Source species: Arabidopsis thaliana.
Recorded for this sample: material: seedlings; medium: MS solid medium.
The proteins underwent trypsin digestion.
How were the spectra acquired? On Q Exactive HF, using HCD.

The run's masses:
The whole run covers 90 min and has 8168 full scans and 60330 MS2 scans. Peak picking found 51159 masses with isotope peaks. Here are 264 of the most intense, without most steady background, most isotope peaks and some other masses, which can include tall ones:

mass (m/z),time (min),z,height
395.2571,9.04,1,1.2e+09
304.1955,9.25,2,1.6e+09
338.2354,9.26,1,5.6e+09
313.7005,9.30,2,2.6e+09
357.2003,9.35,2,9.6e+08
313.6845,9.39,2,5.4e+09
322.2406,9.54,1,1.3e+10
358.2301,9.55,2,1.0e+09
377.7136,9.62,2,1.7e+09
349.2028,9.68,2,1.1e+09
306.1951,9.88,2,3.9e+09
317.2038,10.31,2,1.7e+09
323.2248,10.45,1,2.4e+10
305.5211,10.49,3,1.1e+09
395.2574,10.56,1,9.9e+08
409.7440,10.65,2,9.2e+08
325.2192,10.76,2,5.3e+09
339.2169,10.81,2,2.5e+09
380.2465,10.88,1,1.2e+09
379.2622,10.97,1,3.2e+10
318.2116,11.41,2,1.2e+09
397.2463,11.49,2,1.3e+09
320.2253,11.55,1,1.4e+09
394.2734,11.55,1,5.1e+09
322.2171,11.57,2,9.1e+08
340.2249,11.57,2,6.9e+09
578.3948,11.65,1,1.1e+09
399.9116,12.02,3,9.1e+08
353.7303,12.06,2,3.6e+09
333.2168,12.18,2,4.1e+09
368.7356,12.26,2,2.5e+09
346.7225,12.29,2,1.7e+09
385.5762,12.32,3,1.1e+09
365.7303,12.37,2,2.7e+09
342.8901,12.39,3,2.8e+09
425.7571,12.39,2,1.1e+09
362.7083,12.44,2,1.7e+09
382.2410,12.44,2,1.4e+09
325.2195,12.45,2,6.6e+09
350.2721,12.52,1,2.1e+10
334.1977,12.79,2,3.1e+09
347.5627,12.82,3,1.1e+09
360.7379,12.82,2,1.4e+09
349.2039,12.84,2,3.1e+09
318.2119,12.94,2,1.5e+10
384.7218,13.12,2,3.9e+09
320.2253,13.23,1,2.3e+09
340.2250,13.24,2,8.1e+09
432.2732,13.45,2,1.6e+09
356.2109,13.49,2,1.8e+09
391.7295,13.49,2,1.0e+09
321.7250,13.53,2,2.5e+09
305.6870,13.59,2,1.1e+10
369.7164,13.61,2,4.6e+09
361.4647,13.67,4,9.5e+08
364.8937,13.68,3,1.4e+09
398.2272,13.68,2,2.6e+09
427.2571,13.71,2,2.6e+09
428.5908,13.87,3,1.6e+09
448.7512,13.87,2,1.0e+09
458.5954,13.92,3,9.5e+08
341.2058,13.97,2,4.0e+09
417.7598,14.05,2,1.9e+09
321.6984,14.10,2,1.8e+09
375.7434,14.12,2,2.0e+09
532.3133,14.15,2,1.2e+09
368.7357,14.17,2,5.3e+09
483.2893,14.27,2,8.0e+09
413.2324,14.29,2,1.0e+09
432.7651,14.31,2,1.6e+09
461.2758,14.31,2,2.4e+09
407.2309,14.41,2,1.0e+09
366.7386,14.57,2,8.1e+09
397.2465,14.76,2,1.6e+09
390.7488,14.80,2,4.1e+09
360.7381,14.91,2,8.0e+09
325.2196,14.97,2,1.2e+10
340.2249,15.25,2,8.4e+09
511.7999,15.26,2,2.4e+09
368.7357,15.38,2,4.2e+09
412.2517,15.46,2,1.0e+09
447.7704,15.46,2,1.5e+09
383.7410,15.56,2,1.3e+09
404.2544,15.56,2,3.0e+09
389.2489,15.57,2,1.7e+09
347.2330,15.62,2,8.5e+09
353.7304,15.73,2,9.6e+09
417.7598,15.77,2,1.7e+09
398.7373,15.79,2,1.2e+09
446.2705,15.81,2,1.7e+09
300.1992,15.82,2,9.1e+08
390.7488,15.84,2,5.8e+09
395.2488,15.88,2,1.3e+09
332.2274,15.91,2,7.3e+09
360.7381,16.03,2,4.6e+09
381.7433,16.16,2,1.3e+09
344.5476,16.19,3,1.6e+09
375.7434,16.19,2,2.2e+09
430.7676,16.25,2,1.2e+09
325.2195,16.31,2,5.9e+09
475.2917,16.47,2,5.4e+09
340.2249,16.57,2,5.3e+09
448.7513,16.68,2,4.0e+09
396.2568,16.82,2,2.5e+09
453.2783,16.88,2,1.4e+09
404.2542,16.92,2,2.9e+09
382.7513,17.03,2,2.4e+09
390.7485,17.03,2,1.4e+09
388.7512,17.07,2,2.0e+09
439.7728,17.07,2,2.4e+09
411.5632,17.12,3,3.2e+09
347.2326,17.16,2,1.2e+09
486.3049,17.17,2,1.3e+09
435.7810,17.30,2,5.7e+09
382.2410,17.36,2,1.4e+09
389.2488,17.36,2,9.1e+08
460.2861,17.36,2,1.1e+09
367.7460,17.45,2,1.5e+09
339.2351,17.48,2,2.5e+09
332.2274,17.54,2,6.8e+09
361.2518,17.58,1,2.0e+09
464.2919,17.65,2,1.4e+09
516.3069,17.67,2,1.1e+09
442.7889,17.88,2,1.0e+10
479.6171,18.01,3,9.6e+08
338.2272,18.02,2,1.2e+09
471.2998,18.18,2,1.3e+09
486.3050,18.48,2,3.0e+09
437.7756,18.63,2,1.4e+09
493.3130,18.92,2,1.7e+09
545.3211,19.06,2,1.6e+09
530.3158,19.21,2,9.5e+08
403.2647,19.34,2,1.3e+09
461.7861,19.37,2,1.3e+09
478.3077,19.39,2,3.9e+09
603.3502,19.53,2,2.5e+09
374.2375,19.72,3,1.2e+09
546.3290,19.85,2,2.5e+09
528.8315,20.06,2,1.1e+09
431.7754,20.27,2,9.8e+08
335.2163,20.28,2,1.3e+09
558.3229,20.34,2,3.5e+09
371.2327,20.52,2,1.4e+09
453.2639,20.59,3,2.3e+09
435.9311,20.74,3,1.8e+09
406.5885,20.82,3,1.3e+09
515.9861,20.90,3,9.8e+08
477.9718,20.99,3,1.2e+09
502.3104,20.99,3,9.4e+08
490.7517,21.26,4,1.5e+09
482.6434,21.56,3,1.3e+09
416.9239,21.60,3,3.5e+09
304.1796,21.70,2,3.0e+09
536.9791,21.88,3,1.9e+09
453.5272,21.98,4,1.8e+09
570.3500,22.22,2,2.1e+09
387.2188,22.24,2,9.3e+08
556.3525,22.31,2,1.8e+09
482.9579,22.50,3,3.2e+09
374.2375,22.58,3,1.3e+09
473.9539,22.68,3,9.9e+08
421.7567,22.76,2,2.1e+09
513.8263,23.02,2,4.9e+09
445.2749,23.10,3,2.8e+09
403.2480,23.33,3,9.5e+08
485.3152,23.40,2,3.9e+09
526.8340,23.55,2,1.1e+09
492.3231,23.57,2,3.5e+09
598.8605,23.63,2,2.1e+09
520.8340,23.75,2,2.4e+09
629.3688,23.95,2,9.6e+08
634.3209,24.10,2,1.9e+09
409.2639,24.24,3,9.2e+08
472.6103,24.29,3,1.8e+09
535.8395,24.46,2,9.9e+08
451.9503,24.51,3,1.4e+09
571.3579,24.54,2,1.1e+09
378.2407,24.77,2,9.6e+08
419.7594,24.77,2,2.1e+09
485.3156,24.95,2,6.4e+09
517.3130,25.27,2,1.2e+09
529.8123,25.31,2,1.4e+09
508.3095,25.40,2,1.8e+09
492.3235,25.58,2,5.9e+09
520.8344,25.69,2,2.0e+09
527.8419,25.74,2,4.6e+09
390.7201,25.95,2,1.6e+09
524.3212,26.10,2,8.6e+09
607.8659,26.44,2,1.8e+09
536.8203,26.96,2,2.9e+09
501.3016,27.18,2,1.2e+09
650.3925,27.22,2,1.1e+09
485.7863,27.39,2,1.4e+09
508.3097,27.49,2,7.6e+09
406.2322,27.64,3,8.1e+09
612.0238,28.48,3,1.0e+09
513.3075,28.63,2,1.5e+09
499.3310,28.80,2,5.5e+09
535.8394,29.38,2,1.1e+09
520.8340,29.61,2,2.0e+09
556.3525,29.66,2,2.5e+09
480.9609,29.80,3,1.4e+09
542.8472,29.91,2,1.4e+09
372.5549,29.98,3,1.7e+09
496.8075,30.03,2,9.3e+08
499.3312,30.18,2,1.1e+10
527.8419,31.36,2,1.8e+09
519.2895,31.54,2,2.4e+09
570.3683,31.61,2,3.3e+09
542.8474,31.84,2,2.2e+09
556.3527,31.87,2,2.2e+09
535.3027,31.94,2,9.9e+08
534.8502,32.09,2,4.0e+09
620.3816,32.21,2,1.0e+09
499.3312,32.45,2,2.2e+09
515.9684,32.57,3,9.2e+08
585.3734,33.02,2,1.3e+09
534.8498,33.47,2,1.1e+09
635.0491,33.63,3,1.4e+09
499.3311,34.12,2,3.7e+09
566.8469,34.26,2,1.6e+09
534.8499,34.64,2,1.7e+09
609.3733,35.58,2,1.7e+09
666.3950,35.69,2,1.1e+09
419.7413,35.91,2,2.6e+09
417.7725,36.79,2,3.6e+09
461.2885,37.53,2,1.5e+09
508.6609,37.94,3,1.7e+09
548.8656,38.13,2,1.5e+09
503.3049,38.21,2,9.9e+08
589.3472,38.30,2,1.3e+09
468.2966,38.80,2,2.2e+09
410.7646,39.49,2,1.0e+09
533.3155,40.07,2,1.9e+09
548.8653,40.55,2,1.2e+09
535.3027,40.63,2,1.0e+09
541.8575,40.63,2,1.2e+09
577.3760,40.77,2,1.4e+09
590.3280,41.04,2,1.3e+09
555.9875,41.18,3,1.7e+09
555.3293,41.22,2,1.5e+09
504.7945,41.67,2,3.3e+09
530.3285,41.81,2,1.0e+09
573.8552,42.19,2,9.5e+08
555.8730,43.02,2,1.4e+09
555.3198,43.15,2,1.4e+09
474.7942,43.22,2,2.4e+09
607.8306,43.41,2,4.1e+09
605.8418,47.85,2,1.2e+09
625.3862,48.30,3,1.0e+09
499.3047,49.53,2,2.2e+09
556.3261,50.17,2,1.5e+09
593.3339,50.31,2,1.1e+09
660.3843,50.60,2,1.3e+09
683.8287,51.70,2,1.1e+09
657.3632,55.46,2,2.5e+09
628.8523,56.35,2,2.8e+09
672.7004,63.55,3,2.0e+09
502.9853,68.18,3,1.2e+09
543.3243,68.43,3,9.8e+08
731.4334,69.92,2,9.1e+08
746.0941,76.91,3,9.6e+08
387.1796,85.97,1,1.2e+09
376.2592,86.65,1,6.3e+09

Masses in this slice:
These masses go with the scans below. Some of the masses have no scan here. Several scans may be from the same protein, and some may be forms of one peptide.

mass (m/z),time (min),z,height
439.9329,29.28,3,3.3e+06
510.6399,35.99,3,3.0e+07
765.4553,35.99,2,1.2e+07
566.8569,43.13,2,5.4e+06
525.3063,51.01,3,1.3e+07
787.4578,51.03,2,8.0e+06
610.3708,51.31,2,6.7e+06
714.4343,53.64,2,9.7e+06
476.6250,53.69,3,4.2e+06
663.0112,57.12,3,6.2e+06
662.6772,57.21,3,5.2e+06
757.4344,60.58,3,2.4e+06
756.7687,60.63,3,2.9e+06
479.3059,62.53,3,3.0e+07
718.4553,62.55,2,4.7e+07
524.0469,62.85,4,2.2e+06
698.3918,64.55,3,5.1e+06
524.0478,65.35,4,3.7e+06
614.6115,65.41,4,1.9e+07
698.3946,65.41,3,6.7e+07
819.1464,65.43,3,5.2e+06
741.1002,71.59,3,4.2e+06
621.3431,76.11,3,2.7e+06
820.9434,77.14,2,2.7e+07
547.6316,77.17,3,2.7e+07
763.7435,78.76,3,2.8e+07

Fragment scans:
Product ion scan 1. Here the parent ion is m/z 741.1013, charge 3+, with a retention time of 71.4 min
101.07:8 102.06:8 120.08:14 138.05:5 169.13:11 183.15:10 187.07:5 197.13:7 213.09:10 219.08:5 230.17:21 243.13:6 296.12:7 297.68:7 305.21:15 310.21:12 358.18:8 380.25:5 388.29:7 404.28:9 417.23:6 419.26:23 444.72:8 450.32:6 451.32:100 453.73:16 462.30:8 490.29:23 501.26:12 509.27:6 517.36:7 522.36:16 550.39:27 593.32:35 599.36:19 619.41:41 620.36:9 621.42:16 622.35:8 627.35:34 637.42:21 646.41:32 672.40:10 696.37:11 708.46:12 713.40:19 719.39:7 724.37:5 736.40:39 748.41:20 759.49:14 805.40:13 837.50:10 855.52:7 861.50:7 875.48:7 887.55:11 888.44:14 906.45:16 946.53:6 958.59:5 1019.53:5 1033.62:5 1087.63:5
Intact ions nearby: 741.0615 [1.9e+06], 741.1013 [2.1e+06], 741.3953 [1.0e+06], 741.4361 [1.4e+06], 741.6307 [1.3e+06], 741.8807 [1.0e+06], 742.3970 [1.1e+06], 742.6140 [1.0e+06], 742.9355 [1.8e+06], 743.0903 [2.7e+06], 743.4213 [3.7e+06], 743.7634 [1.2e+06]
Fragment annotation: y1 +K[+304.2071] at 451.32; y2 +V at 550.39; y3 +A at 621.42; y5 +SE at 837.50; y5²⁺ at 419.26; y7 +PV at 1033.62; b1 +[+304.2071]-V at 404.28; b2 +I at 517.36; b3 +E at 646.41; b4 +I at 759.49; b5 +Q at 887.55; b6 +A at 958.59; b7 +E at 1087.63; immonium Q at 101.07; immonium E at 102.06; whole tag at 305.21
Proposed peptides:
- [+304.2071]-VIEIQAETPVSEAVK[+304.2071] [99%]
From: SNF1-related protein kinase regulatory subunit gamma-1-like (CBSCBS2, Q9CAR3)

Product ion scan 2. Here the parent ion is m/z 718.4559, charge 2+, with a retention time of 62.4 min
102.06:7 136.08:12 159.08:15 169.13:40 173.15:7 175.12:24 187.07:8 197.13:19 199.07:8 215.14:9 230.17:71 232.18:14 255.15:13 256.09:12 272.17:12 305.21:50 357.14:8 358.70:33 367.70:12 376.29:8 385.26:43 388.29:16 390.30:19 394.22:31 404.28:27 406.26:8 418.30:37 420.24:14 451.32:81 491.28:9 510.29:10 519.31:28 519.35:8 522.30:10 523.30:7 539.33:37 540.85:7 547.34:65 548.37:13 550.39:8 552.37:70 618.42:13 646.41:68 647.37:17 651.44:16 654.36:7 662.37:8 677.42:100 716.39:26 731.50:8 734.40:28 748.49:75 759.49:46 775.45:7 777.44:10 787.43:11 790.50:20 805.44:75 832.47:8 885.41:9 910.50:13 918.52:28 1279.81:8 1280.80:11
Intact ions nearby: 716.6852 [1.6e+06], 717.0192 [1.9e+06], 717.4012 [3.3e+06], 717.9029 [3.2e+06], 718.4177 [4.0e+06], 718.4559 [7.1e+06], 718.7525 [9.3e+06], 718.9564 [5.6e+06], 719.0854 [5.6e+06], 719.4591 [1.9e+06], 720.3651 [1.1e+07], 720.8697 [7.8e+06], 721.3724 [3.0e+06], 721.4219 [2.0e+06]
Fragment annotation: y1 +K[+304.2071] at 451.32; y3 +PE at 677.42; y4 +L at 790.50; b1 +[+304.2071]-L at 418.30; b2 +E at 547.34; b3 +V at 646.41; b4 +L at 759.49; a1 at 390.30; a2 at 519.35; a3 at 618.42; a4 at 731.50; immonium E at 102.06; whole tag at 305.21
Proposed peptides:
- [+304.2071]-LEVLPEK[+304.2071] [85%]
From: 10 kDa chaperonin 1, chloroplastic (CPN10-1, Q9M1C2)
Likely interfering peptide: [+304.2071]-VDQSALTGESLPVTK[+304.2071], charge 3, m/z 718.42; its peaks: b2 at 519.31; y2 at 552.37; b3 at 647.37; y3 at 651.44; b4 at 734.40; y4 at 748.49; b5 at 805.44; b6 at 918.52

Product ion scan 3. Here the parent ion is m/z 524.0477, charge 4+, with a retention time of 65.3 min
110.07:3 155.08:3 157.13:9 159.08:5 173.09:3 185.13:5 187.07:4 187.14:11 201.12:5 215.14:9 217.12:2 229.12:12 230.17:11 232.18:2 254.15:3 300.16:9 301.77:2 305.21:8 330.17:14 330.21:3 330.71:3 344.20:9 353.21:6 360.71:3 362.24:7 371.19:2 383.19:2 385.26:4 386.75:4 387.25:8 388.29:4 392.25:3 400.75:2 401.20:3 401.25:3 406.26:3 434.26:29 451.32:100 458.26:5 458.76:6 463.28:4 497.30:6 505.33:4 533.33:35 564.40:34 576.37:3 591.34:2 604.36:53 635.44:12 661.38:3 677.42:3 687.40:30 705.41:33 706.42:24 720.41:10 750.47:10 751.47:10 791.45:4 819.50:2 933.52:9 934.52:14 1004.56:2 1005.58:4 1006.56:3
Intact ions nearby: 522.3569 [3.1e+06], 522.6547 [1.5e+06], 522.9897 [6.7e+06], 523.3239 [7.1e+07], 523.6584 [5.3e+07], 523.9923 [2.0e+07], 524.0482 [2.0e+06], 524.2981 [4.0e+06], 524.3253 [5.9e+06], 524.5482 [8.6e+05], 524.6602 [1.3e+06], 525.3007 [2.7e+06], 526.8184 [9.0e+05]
Fragment annotation: y3 +PIR at 385.26; y6 +PTH at 720.41; y6²⁺ at 360.71; y7 +A at 791.45; b1 +[+304.2071]-S at 392.25; b2 +A at 463.28; b3 +Q at 591.34; immonium H at 110.07; whole tag at 305.21
Proposed peptides:
- [+304.2071]-SAQDIALADLAPTHPIR [90%]
From: 14-3-3-like protein GF14 nu (GRF7, Q96300) (or a close relative)

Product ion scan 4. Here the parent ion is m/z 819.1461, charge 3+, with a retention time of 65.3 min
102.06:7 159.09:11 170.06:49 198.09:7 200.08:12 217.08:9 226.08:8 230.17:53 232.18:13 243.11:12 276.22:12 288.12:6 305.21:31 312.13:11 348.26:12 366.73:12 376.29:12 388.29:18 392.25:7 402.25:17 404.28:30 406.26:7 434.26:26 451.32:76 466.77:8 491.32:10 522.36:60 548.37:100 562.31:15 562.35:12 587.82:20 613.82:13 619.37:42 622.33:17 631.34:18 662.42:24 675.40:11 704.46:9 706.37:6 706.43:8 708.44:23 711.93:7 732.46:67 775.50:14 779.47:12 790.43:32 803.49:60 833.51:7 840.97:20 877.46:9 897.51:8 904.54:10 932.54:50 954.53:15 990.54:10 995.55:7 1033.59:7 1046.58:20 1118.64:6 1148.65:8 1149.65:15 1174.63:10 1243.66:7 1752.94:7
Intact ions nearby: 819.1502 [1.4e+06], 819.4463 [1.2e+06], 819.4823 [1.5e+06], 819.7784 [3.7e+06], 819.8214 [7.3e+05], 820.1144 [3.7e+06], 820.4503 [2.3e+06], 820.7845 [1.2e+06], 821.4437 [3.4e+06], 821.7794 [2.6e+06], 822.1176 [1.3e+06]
Fragment annotation: y1 +K[+304.2071] at 451.32; y2 +P at 548.37; y3 +N at 662.42; y4 +I at 775.50; y5 +E at 904.54; y6 +E at 1033.59; y9²⁺ +SLK[+304.2071] at 833.51; b1 +[+304.2071]-E at 434.26; b2 +Q at 562.31; b3 +I at 675.40; b4 +D at 790.43; b5 +S at 877.46; b6 +L at 990.54; b7²⁺ +K[+304.2071] at 711.93; b9²⁺ +EE at 840.97; b10²⁺ +I at 897.51; b11²⁺ +N at 954.53; a1 at 406.26; immonium E at 102.06; whole tag at 305.21
Proposed peptides:
- [+304.2071]-EQIDSLK[+304.2071]EEINPK[+304.2071] [99%]
From: UDP-glycosyltransferase 75D1 (UGT75D1, O23406)

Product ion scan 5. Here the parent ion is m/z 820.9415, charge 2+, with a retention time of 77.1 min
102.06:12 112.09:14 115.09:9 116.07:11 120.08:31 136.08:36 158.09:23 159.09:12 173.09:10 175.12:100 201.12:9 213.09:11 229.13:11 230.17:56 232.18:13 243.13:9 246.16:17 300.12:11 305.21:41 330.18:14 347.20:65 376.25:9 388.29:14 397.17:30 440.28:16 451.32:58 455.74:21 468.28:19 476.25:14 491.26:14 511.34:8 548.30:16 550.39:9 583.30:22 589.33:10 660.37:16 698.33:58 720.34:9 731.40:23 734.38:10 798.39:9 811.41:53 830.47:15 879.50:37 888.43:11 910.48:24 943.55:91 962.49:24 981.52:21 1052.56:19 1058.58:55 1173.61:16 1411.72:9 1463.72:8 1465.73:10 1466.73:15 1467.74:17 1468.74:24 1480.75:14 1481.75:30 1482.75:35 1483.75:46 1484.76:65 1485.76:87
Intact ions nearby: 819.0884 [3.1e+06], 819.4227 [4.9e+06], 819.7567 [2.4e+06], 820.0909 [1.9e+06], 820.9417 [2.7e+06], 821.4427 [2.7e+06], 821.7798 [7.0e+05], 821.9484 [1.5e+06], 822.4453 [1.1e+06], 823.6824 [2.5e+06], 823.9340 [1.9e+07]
Fragment annotation: y1 +R at 175.12; y2 +A at 246.16; y3 +T at 347.20; y4 +E at 476.25; y5 +I at 589.33; y6 +A at 660.37; y7 +A at 731.40; y8 +V at 830.47; y9 +L at 943.55; y10 +D at 1058.58; y11 +D at 1173.61; b1 +[+304.2071]-Y at 468.28; b2 +D at 583.30; b3 +D at 698.33; b4 +L at 811.41; b5 +V at 910.48; b6 +A at 981.52; b7 +A at 1052.56; y1-NH3 at 158.09; y2-NH3 at 229.13; y3-NH3 at 330.18; a1 at 440.28; int TA at 173.09; int IE at 243.13; immonium E at 102.06; immonium R-NH3 at 112.09; immonium Y at 136.08; whole tag at 305.21
Proposed peptides:
- [+304.2071]-YDDLVAAIETAR [99%]
From: Thioredoxin F1, chloroplastic (At3g02730, Q9XFH8)

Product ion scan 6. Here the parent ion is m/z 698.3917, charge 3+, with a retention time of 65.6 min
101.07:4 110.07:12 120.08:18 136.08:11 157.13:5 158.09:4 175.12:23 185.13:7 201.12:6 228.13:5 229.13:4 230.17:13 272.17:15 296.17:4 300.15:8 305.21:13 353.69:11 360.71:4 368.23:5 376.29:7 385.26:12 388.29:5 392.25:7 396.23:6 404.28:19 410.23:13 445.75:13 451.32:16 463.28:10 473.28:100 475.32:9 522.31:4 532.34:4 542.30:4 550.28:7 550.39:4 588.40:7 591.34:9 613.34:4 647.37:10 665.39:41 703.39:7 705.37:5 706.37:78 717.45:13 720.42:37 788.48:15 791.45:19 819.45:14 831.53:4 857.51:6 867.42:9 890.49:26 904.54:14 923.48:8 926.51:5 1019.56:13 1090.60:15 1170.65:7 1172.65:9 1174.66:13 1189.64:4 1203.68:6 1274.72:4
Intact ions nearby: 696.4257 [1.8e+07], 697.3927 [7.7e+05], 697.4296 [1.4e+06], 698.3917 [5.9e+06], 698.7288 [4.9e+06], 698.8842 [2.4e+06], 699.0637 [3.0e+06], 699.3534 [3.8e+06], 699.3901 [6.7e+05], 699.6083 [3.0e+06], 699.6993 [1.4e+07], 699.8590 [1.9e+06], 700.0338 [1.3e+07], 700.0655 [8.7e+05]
The same neutral mass as scan 3, in a different charge state and at about the same time. Recurring here: that scan's b1, b2, b3, y3, y6, y6²⁺ and y7.
Fragment annotation: y1 +R at 175.12; y3 +PI at 385.26; y4 +H at 522.31; y6 +PT at 720.42; y6²⁺ at 360.71; y7 +A at 791.45; y7²⁺ at 396.23; y8 +L at 904.54; y9 +D at 1019.56; y10 +A at 1090.60; y11 +L at 1203.68; y12 +A at 1274.72; b1 +[+304.2071]-S at 392.25; b2 +A at 463.28; b3 +Q at 591.34; b4 +D at 706.37; b5 +I at 819.45; b6 +A at 890.49; b9 +LAD at 1189.64; y1-NH3 at 158.09; y3-NH3 at 368.23; y6-NH3 at 703.39; int IA-CO at 157.13; int IA at 185.13; int DIA at 300.15; immonium Q at 101.07; immonium H at 110.07; whole tag at 305.21
Proposed peptides:
- [+304.2071]-SAQDIALADLAPTHPIR [99%]
From: 14-3-3-like protein GF14 nu (GRF7, Q96300) (or a close relative)

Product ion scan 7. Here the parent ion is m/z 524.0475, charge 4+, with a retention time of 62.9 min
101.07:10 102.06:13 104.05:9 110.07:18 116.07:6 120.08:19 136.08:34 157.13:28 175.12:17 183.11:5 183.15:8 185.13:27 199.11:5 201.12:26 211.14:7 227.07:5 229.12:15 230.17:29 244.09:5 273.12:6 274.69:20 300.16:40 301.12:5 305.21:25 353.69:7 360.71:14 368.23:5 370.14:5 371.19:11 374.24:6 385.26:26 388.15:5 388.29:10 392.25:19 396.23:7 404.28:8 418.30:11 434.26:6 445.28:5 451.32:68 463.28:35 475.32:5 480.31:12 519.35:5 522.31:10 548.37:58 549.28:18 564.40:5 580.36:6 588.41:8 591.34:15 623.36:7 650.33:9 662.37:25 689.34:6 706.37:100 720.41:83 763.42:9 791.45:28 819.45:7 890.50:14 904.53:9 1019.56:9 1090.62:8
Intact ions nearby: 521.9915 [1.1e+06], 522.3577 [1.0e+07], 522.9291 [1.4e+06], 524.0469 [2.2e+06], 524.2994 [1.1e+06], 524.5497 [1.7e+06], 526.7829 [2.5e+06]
The same precursor as scan 3, but 2 min earlier. Recurring here: scan 3's b1, b2, b3, y3, y6, y6²⁺ and y7.
Fragment annotation: y1 +R at 175.12; y3 +PI at 385.26; y4 +H at 522.31; y5 +T at 623.36; y6 +P at 720.41; y6²⁺ at 360.71; y7 +A at 791.45; y7²⁺ at 396.23; y8 +L at 904.53; y9 +D at 1019.56; b1 +[+304.2071]-S at 392.25; b2 +A at 463.28; b3 +Q at 591.34; b4 +D at 706.37; b5 +I at 819.45; b6 +A at 890.50; y3-NH3 at 368.23; b2-H2O at 445.28; b4-NH3 at 689.34; int DIA at 300.16; int ALAD at 371.19; immonium Q at 101.07; immonium H at 110.07; whole tag at 305.21
Proposed peptides:
- [+304.2071]-SAQDIALADLAPTHPIR [99%]
From: 14-3-3-like protein GF14 nu (GRF7, Q96300) (or a close relative)

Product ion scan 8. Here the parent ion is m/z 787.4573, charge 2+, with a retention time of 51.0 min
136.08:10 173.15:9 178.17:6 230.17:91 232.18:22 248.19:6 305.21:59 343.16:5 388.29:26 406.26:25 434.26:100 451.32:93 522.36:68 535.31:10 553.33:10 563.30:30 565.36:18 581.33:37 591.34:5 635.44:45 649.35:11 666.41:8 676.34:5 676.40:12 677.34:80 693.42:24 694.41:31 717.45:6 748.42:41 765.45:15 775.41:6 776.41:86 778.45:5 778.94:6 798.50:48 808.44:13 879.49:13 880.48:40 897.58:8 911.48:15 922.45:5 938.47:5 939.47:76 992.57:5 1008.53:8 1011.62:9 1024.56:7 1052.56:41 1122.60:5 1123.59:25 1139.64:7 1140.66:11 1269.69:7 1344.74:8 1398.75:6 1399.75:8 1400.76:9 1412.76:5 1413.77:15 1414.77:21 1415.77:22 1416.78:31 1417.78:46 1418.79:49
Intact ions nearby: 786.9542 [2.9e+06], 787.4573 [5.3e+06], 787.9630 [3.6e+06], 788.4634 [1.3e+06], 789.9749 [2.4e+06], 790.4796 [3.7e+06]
Fragment annotation: y1 +K[+304.2071] at 451.32; y2 +A at 522.36; y3 +L at 635.44; y4 +Y at 798.50; y5 +V at 897.58; y6 +N at 1011.62; y7 +E at 1140.66; b1 +[+304.2071]-E at 434.26; b2 +E at 563.30; b3 +N at 677.34; b4 +V at 776.41; b5 +Y at 939.47; b6 +L at 1052.56; b7 +A at 1123.59; b5-NH3 at 922.45; a1 at 406.26; a2 at 535.31; a3 at 649.35; a4 at 748.42; a5 at 911.48; a6 at 1024.56; precursor-H2O²⁺ at 778.45; precursor-NH3²⁺ at 778.94; int ENV at 343.16; immonium Y at 136.08; whole tag at 305.21
Proposed peptides:
- [+304.2071]-EENVYLAK[+304.2071] [99%]
From: 14-3-3-like protein GF14 nu (GRF7, Q96300) (or a close relative)

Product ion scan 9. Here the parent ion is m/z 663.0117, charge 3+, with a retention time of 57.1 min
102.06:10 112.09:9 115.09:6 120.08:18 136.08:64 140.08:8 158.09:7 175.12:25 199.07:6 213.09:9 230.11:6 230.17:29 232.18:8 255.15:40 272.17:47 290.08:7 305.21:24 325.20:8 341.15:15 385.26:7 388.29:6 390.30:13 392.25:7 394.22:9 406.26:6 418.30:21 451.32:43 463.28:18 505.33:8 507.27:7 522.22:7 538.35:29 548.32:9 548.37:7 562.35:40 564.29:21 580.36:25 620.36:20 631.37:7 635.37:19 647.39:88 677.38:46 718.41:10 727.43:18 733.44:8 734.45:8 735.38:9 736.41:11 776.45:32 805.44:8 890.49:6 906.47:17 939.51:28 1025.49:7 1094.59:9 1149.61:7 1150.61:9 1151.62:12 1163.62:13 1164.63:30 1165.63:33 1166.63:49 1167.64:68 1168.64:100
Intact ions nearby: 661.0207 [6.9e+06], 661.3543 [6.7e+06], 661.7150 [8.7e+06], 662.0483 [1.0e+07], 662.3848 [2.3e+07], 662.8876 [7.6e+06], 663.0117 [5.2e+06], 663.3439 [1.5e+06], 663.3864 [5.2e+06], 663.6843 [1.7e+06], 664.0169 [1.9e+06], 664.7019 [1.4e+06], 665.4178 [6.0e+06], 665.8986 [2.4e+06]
Fragment annotation: y1 +K[+304.2071] at 451.32; y2 +E at 580.36; y3 +F at 727.43; y4 +Y at 890.49; b1 +[+304.2071]-S at 392.25; b2 +A at 463.28; b3 +V at 562.35; b5 +SS at 736.41; b7 +C[+57.0215]E at 1025.49; b4-H2O at 631.37; b5-H2O at 718.41; immonium E at 102.06; immonium F at 120.08; immonium Y at 136.08; whole tag at 305.21
Proposed peptides:
- [+304.2071]-SAVSSC[+57.0215]EAYFEK[+304.2071] selected as M+1 [99%]
From: SNF1-related protein kinase regulatory subunit gamma-1-like (CBSCBS2, Q9CAR3)

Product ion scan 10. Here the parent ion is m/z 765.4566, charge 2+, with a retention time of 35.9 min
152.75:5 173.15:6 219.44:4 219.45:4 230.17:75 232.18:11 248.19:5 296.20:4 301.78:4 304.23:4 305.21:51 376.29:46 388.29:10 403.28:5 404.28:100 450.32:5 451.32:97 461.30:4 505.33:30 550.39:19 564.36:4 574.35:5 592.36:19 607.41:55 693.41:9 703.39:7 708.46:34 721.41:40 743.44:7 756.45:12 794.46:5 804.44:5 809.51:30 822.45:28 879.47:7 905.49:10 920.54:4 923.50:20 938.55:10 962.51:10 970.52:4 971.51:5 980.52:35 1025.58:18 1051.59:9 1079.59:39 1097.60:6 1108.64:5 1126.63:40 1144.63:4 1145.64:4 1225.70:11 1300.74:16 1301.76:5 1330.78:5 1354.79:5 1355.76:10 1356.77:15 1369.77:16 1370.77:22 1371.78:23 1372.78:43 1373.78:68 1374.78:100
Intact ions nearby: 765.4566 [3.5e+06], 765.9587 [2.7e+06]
Fragment annotation: y1 +K[+304.2071] at 451.32; y2 +V at 550.39; y3 +G at 607.41; y4 +T at 708.46; y5 +T at 809.51; y6 +E at 938.55; y7 +S at 1025.58; y8 +T at 1126.63; b1 +[+304.2071]-V at 404.28; b2 +T at 505.33; b3 +S at 592.36; b4 +E at 721.41; b5 +T at 822.45; b6 +T at 923.50; b7 +G at 980.52; b8 +V at 1079.59; y6-H2O at 920.54; b3-H2O at 574.35; b4-H2O at 703.39; b5-H2O at 804.44; b6-H2O at 905.49; b7-H2O at 962.51; a1 at 376.29; a3 at 564.36; a4 at 693.41; a5 at 794.46; a8 at 1051.59; precursor-H2O²⁺ at 756.45; whole tag at 305.21
Proposed peptides:
- [+304.2071]-VTSETTGVK[+304.2071] [99%]
From: Subtilisin-like protease SBT1.7 (SBT1.7, O65351)

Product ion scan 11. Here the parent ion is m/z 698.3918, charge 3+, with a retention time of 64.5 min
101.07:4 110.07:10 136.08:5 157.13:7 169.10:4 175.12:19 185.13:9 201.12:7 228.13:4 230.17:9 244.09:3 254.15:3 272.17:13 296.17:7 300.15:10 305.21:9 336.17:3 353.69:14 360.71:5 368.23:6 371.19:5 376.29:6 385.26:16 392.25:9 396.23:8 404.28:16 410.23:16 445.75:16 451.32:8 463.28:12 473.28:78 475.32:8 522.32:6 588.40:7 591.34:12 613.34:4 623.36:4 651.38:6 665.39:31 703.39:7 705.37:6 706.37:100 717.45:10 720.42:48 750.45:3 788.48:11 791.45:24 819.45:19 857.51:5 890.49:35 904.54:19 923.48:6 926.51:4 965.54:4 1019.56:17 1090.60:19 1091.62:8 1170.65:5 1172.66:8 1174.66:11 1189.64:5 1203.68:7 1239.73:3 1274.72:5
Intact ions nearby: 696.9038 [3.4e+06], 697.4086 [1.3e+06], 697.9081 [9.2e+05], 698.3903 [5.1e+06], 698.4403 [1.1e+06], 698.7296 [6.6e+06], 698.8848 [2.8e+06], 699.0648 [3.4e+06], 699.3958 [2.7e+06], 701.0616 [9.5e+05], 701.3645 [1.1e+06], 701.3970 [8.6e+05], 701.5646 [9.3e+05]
Same precursor as scan 6. The peaks in common include that scan's y6²⁺, y7, y7²⁺, y8, y9, y10, y11 and y12.
Fragment annotation: y1 +R at 175.12; y3 +PI at 385.26; y4 +H at 522.32; y5 +T at 623.36; y6 +P at 720.42; y6²⁺ at 360.71; y7 +A at 791.45; y7²⁺ at 396.23; y8 +L at 904.54; y9 +D at 1019.56; y10 +A at 1090.60; y11 +L at 1203.68; y12 +A at 1274.72; b1 +[+304.2071]-S at 392.25; b2 +A at 463.28; b3 +Q at 591.34; b4 +D at 706.37; b5 +I at 819.45; b6 +A at 890.49; b9 +LAD at 1189.64; y3-NH3 at 368.23; y6-NH3 at 703.39; int IA-CO at 157.13; int AP at 169.10; int IA at 185.13; int QD at 244.09; int DIA at 300.15; int PTH at 336.17; int ALAD at 371.19; immonium Q at 101.07; immonium H at 110.07; whole tag at 305.21
Proposed peptides:
- [+304.2071]-SAQDIALADLAPTHPIR [99%]
From: 14-3-3-like protein GF14 nu (GRF7, Q96300) (or a close relative)

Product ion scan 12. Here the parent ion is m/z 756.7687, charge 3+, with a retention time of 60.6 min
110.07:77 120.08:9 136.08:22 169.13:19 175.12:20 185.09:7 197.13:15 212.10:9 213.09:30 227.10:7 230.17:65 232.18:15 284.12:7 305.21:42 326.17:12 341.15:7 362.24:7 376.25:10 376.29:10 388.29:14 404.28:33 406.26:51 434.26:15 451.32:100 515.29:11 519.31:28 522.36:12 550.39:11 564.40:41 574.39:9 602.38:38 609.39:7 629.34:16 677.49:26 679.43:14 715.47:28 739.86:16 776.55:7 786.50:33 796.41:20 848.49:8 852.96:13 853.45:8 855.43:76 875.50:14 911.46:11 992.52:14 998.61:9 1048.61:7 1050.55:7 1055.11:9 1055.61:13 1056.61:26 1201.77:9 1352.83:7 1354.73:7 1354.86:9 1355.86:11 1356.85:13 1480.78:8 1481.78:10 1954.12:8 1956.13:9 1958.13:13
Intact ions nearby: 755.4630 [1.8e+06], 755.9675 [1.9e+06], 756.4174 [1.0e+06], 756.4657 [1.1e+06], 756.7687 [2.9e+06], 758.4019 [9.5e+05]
Fragment annotation: y1 +K[+304.2071] at 451.32; y2 +I at 564.40; y3 +I at 677.49; y9²⁺ at 679.43; y12²⁺ +YND at 875.50; b1 +[+304.2071]-V at 404.28; b2 +D at 519.31; b10²⁺ at 739.86; a1 at 376.29; immonium Y at 136.08; whole tag at 305.21
Proposed peptides:
- [+304.2071]-VDYNDRPNAELIIK[+304.2071] [99%]
From: hypothetical protein (At1g03030, A0A654EBB4)

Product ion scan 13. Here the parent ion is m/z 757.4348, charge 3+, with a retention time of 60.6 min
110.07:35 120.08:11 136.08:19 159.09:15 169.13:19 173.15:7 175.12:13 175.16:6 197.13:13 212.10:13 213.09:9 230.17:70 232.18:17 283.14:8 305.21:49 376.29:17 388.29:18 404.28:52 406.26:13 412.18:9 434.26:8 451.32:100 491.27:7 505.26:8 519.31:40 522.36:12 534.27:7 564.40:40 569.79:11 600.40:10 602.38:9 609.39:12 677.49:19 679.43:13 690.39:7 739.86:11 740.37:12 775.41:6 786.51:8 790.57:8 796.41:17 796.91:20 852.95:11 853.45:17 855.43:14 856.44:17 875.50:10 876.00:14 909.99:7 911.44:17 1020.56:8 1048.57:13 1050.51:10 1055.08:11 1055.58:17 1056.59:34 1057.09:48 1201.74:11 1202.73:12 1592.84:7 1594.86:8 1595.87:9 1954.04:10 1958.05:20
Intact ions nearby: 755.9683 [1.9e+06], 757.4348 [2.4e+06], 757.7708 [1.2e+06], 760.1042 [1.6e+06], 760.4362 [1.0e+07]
Fragment annotation: y1 +K[+304.2071] at 451.32; y2 +I at 564.40; y3 +I at 677.49; y4 +L at 790.57; y8 at 1201.74; y9²⁺ +R at 679.43; y12²⁺ +YND at 875.50; b1 +[+304.2071]-V at 404.28; b2 +D at 519.31; b5 +YND at 911.44; b6²⁺ +R at 534.27; b10²⁺ at 739.86; b12²⁺ +LI at 852.95; b6-NH3 at 1050.51; a1 at 376.29; int PNA at 283.14; int PNAE at 412.18; immonium Y at 136.08; whole tag at 305.21; b10²⁺ isotope at 740.37; b12²⁺ isotope at 853.45; y12²⁺ isotope at 876.00; y8 isotope at 1202.73
Proposed peptides:
- [+304.2071]-VDYNDRPNAELIIK[+304.2071] selected as M+2 [99%]
From: hypothetical protein (At1g03030, A0A654EBB4)

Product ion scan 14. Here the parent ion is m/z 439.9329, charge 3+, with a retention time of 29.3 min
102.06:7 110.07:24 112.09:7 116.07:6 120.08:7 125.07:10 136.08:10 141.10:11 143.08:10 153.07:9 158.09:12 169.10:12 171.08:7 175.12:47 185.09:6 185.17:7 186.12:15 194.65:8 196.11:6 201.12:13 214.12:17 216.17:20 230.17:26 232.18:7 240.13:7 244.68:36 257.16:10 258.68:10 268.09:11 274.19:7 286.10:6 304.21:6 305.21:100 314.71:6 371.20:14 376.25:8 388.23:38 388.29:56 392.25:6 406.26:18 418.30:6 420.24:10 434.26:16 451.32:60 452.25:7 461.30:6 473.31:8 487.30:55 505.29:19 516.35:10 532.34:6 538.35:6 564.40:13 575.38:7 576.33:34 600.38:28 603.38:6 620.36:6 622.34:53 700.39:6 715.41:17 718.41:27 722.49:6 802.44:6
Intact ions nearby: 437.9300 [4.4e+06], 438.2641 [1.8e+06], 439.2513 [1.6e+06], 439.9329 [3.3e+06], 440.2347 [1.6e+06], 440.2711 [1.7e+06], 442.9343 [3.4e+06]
Fragment annotation: nothing assigned
Proposed peptides: none found

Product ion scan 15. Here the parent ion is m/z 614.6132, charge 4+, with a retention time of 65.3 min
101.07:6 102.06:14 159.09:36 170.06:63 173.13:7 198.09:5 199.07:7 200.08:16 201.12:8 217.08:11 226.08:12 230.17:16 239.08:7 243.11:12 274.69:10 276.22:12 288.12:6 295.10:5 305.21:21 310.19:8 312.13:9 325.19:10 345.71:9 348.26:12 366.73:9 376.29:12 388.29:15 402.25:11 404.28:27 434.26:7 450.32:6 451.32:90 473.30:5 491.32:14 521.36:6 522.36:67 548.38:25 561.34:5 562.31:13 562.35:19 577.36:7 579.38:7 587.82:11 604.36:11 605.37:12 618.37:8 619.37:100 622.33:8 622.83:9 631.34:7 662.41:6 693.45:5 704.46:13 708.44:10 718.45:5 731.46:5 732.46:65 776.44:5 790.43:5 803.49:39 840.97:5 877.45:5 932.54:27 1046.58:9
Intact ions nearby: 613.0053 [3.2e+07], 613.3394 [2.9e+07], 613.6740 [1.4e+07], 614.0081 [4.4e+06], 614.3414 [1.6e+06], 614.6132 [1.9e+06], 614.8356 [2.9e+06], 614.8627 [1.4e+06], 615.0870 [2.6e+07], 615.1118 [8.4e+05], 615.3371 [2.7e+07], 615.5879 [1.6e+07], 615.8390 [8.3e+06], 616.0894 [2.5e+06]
Same neutral mass as scan 4, in a different charge state and at about the same time. Shared peaks include that scan's b1, b2, b4, b5, b9²⁺, y1, y2 and y3.
Fragment annotation: y1 +K[+304.2071] at 451.32; y2 +P at 548.38; y2²⁺ at 274.69; y3 +N at 662.41; b1 +[+304.2071]-E at 434.26; b2 +Q at 562.31; b4 +ID at 790.43; b5 +S at 877.45; b8²⁺ +LK[+304.2071]E at 776.44; b9²⁺ +E at 840.97; immonium Q at 101.07; immonium E at 102.06; whole tag at 305.21
Proposed peptides:
- [+304.2071]-EQIDSLK[+304.2071]EEINPK[+304.2071] [99%]
From: UDP-glycosyltransferase 75D1 (UGT75D1, O23406)

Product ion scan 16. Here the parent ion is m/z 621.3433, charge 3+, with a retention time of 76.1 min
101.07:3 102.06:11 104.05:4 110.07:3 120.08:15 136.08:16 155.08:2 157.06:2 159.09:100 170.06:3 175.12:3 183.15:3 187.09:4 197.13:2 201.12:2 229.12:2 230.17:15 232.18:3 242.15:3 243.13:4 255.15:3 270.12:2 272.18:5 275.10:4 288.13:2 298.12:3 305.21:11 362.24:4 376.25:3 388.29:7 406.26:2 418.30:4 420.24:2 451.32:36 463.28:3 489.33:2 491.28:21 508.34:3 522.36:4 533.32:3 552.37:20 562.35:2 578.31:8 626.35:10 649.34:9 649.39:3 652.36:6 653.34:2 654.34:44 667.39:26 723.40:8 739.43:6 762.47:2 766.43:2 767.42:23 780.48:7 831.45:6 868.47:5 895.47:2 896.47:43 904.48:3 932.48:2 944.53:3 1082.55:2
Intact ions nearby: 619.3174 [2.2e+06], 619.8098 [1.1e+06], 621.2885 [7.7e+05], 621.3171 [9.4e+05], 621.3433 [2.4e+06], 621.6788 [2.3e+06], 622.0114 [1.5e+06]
Fragment annotation: y1 +K[+304.2071] at 451.32; y2 +T at 552.37; y3 +D at 667.39; y4 +L at 780.48; b1 +[+304.2071]-G at 362.24; b2 +E at 491.28; b3 +Y at 654.34; b4 +I at 767.42; b5 +E at 896.47; b6 +W at 1082.55; y4-H2O at 762.47; a2 at 463.28; a3 at 626.35; a4 at 739.43; a5 at 868.47; int LD-CO at 201.12; int LD at 229.12; int IE at 243.13; immonium E at 102.06; immonium Y at 136.08; immonium W at 159.09; whole tag at 305.21
Proposed peptides:
- [+304.2071]-GEYIEWLDTK[+304.2071] [99%]
From: UDP-glycosyltransferase 75D1 (UGT75D1, O23406)

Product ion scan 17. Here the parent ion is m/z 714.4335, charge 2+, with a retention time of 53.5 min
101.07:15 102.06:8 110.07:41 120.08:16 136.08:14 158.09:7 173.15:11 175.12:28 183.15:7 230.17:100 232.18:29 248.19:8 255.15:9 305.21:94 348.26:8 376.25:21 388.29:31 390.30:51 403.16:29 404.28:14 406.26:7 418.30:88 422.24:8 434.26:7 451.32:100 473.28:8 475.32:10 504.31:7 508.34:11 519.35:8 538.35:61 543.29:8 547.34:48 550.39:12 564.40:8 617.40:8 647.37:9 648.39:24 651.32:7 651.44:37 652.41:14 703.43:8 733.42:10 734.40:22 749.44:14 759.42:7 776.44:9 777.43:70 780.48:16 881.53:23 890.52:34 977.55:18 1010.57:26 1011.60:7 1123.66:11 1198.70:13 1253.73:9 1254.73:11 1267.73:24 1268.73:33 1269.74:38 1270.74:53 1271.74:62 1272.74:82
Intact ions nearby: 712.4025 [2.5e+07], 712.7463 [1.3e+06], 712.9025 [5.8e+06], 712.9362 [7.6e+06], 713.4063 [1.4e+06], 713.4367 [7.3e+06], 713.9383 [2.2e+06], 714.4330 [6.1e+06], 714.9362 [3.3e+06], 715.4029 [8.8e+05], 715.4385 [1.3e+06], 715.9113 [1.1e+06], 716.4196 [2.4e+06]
Fragment annotation: y1 +K[+304.2071] at 451.32; y2 +S at 538.35; y3 +L at 651.44; y4 +E at 780.48; y5 +T at 881.53; y6 +E at 1010.57; b1 +[+304.2071]-I at 418.30; b2 +E at 547.34; b3 +T at 648.39; b4 +E at 777.43; b5 +L at 890.52; b6 +S at 977.55; b4-H2O at 759.42; a1 at 390.30; a2 at 519.35; a4 at 749.44; immonium E at 102.06; whole tag at 305.21
Proposed peptides:
- [+304.2071]-IETELSK[+304.2071] [98%]
From: 14-3-3-like protein GF14 nu (GRF7, Q96300) (or a close relative)

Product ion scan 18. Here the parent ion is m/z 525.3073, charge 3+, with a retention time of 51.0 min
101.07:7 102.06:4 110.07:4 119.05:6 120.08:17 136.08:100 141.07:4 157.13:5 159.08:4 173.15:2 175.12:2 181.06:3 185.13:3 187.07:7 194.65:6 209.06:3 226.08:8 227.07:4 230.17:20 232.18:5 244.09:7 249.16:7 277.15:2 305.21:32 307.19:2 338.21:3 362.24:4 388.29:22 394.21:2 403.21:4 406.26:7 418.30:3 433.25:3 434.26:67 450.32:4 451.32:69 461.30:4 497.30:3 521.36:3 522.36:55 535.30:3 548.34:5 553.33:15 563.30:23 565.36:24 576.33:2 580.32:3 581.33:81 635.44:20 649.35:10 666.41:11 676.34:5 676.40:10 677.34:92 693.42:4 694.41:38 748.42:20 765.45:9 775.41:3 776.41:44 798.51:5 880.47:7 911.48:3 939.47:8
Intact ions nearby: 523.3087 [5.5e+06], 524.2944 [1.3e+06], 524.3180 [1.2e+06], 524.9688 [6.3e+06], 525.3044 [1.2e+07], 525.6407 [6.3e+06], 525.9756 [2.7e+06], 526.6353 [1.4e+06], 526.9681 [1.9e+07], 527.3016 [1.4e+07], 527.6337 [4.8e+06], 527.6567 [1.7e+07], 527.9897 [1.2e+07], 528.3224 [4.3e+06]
The same neutral mass as scan 8, in a different charge state and at about the same time. The peaks in common include scan 8's b2, b3, b4, b5, y1, y2, y3 and y4.
Fragment annotation: y1 +K[+304.2071] at 451.32; y2 +A at 522.36; y3 +L at 635.44; y4 +Y at 798.51; b1 +[+304.2071]-E at 434.26; b2 +E at 563.30; b3 +N at 677.34; b4 +V at 776.41; b5 +Y at 939.47; a1 at 406.26; a2 at 535.30; a3 at 649.35; a4 at 748.42; a5 at 911.48; int LA-CO at 157.13; int LA at 185.13; int EN-H2O at 226.08; int EN at 244.09; int YL-CO at 249.16; int YL at 277.15; immonium E at 102.06; immonium Y at 136.08; whole tag at 305.21
Proposed peptides:
- [+304.2071]-EENVYLAK[+304.2071] [99%]
From: 14-3-3-like protein GF14 nu (GRF7, Q96300) (or a close relative)

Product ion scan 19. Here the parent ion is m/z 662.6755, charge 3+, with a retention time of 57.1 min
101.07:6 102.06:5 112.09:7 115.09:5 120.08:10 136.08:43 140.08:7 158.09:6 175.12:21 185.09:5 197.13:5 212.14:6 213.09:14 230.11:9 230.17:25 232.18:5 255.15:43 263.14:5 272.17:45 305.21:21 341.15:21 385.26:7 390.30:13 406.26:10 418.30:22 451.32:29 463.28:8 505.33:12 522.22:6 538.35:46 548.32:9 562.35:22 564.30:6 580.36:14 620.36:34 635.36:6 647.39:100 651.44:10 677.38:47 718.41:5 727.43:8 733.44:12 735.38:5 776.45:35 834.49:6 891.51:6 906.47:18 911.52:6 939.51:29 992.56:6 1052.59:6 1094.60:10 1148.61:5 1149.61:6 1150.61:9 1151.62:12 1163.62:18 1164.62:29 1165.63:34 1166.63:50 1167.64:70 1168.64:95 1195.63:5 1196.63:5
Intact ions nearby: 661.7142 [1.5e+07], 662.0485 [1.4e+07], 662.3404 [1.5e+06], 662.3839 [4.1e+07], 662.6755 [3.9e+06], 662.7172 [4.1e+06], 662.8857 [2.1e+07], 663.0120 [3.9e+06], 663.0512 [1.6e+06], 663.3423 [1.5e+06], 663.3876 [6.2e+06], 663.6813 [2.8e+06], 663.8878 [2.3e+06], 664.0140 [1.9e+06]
Fragment annotation: y1 +K[+304.2071] at 451.32; y2 +E at 580.36; y3 +F at 727.43; b2 +[+304.2071]-SA at 463.28; b3 +V at 562.35; b5-H2O at 718.41; immonium E at 102.06; immonium F at 120.08; immonium Y at 136.08; whole tag at 305.21
Proposed peptides:
- [+304.2071]-SAVSSC[+57.0215]EAYFEK[+304.2071] [90%]
From: SNF1-related protein kinase regulatory subunit gamma-1-like (CBSCBS2, Q9CAR3)
Likely interfering peptide: [+304.2071]-ISGDVYIPR, charge 2, m/z 662.38; its peaks: y1 at 175.12; y2 at 272.17; y3 at 385.26; b2 at 505.33; y4 at 548.32; y5 at 647.39; b4 at 677.38; b5 at 776.45; y8 at 906.47; b6 at 939.51; b7 at 1052.59

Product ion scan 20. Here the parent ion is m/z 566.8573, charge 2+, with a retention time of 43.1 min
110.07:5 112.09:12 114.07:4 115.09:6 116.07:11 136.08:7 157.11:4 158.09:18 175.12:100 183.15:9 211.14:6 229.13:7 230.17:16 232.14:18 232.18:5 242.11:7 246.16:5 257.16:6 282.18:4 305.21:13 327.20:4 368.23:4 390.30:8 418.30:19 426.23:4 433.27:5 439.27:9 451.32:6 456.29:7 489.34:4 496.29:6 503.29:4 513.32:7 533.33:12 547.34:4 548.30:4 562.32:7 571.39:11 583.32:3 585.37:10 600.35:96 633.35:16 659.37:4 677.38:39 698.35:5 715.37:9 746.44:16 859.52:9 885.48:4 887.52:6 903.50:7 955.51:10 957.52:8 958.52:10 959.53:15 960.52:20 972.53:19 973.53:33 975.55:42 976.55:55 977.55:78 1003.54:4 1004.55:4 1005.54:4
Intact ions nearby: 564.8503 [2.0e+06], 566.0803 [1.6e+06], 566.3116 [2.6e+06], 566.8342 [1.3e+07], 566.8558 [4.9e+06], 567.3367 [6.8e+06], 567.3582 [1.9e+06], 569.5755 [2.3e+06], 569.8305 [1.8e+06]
Fragment annotation: y1 +R at 175.12; y5 at 571.39; b1 +[+304.2071]-Q at 433.27; b2 +E at 562.32; b3 +A at 633.35; b4 +L at 746.44; b5 +L at 859.52; y1-H2O at 157.11; y1-NH3 at 158.09; y2-NH3 at 257.16; immonium R-NH3 at 112.09; whole tag at 305.21
Proposed peptides:
- [+304.2071]-QEALLVR [99%]
From: Two-pore potassium channel 1 (TPK1, Q8LBL1)

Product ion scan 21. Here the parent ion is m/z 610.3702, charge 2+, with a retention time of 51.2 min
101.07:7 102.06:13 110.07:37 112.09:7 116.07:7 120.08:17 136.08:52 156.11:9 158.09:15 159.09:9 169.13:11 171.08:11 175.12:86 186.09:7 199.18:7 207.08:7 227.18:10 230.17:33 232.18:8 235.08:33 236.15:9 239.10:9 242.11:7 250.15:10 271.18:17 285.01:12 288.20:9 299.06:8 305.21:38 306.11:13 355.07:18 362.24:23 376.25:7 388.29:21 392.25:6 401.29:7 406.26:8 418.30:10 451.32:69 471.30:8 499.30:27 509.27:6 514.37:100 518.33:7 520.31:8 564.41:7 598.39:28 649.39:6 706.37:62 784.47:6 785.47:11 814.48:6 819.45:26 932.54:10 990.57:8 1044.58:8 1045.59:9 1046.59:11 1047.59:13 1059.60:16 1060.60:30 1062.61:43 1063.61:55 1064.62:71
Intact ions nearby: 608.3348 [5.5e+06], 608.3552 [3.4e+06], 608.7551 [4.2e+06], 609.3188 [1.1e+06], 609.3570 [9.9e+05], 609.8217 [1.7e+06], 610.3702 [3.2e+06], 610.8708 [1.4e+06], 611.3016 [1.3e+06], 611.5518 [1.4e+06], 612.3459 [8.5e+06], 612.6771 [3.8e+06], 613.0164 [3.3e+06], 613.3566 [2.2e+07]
Fragment annotation: y1 +R at 175.12; y2 +I at 288.20; y3 +L at 401.29; y4 +L at 514.37; y7 +NAD at 814.48; b1 +[+304.2071]-T at 406.26; b2 +N at 520.31; b4 +AD at 706.37; b5 +L at 819.45; b6 +L at 932.54; y1-NH3 at 158.09; y2-NH3 at 271.18; immonium R-NH3 at 112.09; whole tag at 305.21
Proposed peptides:
- [+304.2071]-TNADLLIR [99%]
From: hypothetical protein (At1g03030, A0A654EBB4)

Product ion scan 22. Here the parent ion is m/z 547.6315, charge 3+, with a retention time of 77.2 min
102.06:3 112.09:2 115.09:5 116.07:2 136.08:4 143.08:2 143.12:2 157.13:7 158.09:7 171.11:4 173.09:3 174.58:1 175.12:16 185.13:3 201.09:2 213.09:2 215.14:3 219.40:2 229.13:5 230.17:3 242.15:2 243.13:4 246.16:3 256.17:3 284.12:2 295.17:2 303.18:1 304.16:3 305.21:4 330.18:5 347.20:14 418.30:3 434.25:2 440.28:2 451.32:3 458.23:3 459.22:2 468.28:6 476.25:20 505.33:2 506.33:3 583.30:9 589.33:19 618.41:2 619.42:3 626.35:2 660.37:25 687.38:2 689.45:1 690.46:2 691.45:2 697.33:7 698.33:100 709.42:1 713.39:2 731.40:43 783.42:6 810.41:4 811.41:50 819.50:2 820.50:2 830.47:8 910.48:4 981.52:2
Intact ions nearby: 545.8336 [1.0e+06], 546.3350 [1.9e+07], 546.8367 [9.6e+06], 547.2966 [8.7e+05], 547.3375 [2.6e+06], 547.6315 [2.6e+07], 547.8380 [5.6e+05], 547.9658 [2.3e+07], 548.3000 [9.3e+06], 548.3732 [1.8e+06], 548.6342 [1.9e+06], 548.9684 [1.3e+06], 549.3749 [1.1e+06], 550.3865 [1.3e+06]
The same neutral mass as scan 5, at another charge and at about the same time. Shared peaks include scan 5's y1, y2, y3, y4, y5, y6, y7 and y8.
Fragment annotation: y1 +R at 175.12; y2 +A at 246.16; y3 +T at 347.20; y4 +E at 476.25; y5 +I at 589.33; y5²⁺ at 295.17; y6 +A at 660.37; y7 +A at 731.40; y8 +V at 830.47; b1 +[+304.2071]-Y at 468.28; b2 +D at 583.30; b3 +D at 698.33; b4 +L at 811.41; b5 +V at 910.48; b6 +A at 981.52; y1-NH3 at 158.09; y2-NH3 at 229.13; y3-NH3 at 330.18; y4-H2O at 458.23; y4-NH3 at 459.22; y7-H2O at 713.39; a1 at 440.28; a4 at 783.42; int AA-CO at 115.09; int AA at 143.08; int VA-CO at 143.12; int AI-CO at 157.13; int VA at 171.11; int TA at 173.09; int AI at 185.13; int IE-CO at 215.14; int VAA at 242.15; int IE at 243.13; int AAI at 256.17; immonium E at 102.06; immonium R-NH3 at 112.09; immonium Y at 136.08; whole tag at 305.21
Proposed peptides:
- [+304.2071]-YDDLVAAIETAR [99%]
From: Thioredoxin F1, chloroplastic (At3g02730, Q9XFH8)

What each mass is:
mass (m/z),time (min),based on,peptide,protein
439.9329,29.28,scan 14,unlabelled,-
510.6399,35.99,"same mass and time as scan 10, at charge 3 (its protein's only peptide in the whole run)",[+304.2071]-VTSETTGVK[+304.2071],SBT1.7 (rests on one peptide)
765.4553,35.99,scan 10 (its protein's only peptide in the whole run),[+304.2071]-VTSETTGVK[+304.2071],SBT1.7 (rests on one peptide)
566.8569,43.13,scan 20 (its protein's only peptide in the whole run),[+304.2071]-QEALLVR,TPK1 (rests on one peptide)
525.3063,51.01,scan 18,[+304.2071]-EENVYLAK[+304.2071],GRF7 (or a close relative)
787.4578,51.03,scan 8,[+304.2071]-EENVYLAK[+304.2071],GRF7 (or a close relative)
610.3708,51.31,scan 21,[+304.2071]-TNADLLIR,hypothetical protein (A0A654EBB4)
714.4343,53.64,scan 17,[+304.2071]-IETELSK[+304.2071],GRF7 (or a close relative)
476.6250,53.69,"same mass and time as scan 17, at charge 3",[+304.2071]-IETELSK[+304.2071],GRF7 (or a close relative)
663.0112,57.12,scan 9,[+304.2071]-SAVSSC[+57.0215]EAYFEK[+304.2071] selected as M+1,CBSCBS2
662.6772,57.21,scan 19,[+304.2071]-SAVSSC[+57.0215]EAYFEK[+304.2071],CBSCBS2
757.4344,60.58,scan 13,[+304.2071]-VDYNDRPNAELIIK[+304.2071] selected as M+2,hypothetical protein (A0A654EBB4)
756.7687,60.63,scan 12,[+304.2071]-VDYNDRPNAELIIK[+304.2071],hypothetical protein (A0A654EBB4)
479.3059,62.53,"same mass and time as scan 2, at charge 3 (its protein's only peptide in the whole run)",[+304.2071]-LEVLPEK[+304.2071],CPN10-1 (rests on one peptide)
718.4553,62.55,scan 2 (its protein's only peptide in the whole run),[+304.2071]-LEVLPEK[+304.2071],CPN10-1 (rests on one peptide)
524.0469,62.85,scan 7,[+304.2071]-SAQDIALADLAPTHPIR,GRF7 (or a close relative)
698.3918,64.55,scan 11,[+304.2071]-SAQDIALADLAPTHPIR,GRF7 (or a close relative)
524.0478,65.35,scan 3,[+304.2071]-SAQDIALADLAPTHPIR,GRF7 (or a close relative)
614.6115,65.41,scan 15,[+304.2071]-EQIDSLK[+304.2071]EEINPK[+304.2071],UGT75D1
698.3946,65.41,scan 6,[+304.2071]-SAQDIALADLAPTHPIR,GRF7 (or a close relative)
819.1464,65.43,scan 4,[+304.2071]-EQIDSLK[+304.2071]EEINPK[+304.2071],UGT75D1
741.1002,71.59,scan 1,[+304.2071]-VIEIQAETPVSEAVK[+304.2071],CBSCBS2
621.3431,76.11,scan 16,[+304.2071]-GEYIEWLDTK[+304.2071],UGT75D1
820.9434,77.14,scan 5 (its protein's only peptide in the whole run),[+304.2071]-YDDLVAAIETAR,At3g02730 (rests on one peptide)
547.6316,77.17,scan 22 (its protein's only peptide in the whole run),[+304.2071]-YDDLVAAIETAR,At3g02730 (rests on one peptide)
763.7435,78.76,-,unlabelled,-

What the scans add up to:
- Scans 1, 9 and 19: 2 peptides of SNF1-related protein kinase regulatory subunit gamma-1-like (CBSCBS2, Q9CAR3). These scans cover residues 14-25 and 60-74 of its 447 residues.
- Scans 3, 6, 7, 8, 11, 17 and 18: 3 peptides of 14-3-3-like protein GF14 nu (GRF7, Q96300). These scans cover residues 6-13, 92-98 and 157-173 of its 265 residues. Each could also come from a close relative.
- Scans 4, 15 and 16: 2 peptides of UDP-glycosyltransferase 75D1 (UGT75D1, O23406). These scans cover residues 214-226 and 266-275 of its 474 residues.
- Scans 12, 13 and 21: 2 peptides of hypothetical protein (At1g03030, A0A654EBB4). These scans cover residues 274-287 and 290-297 of its 301 residues.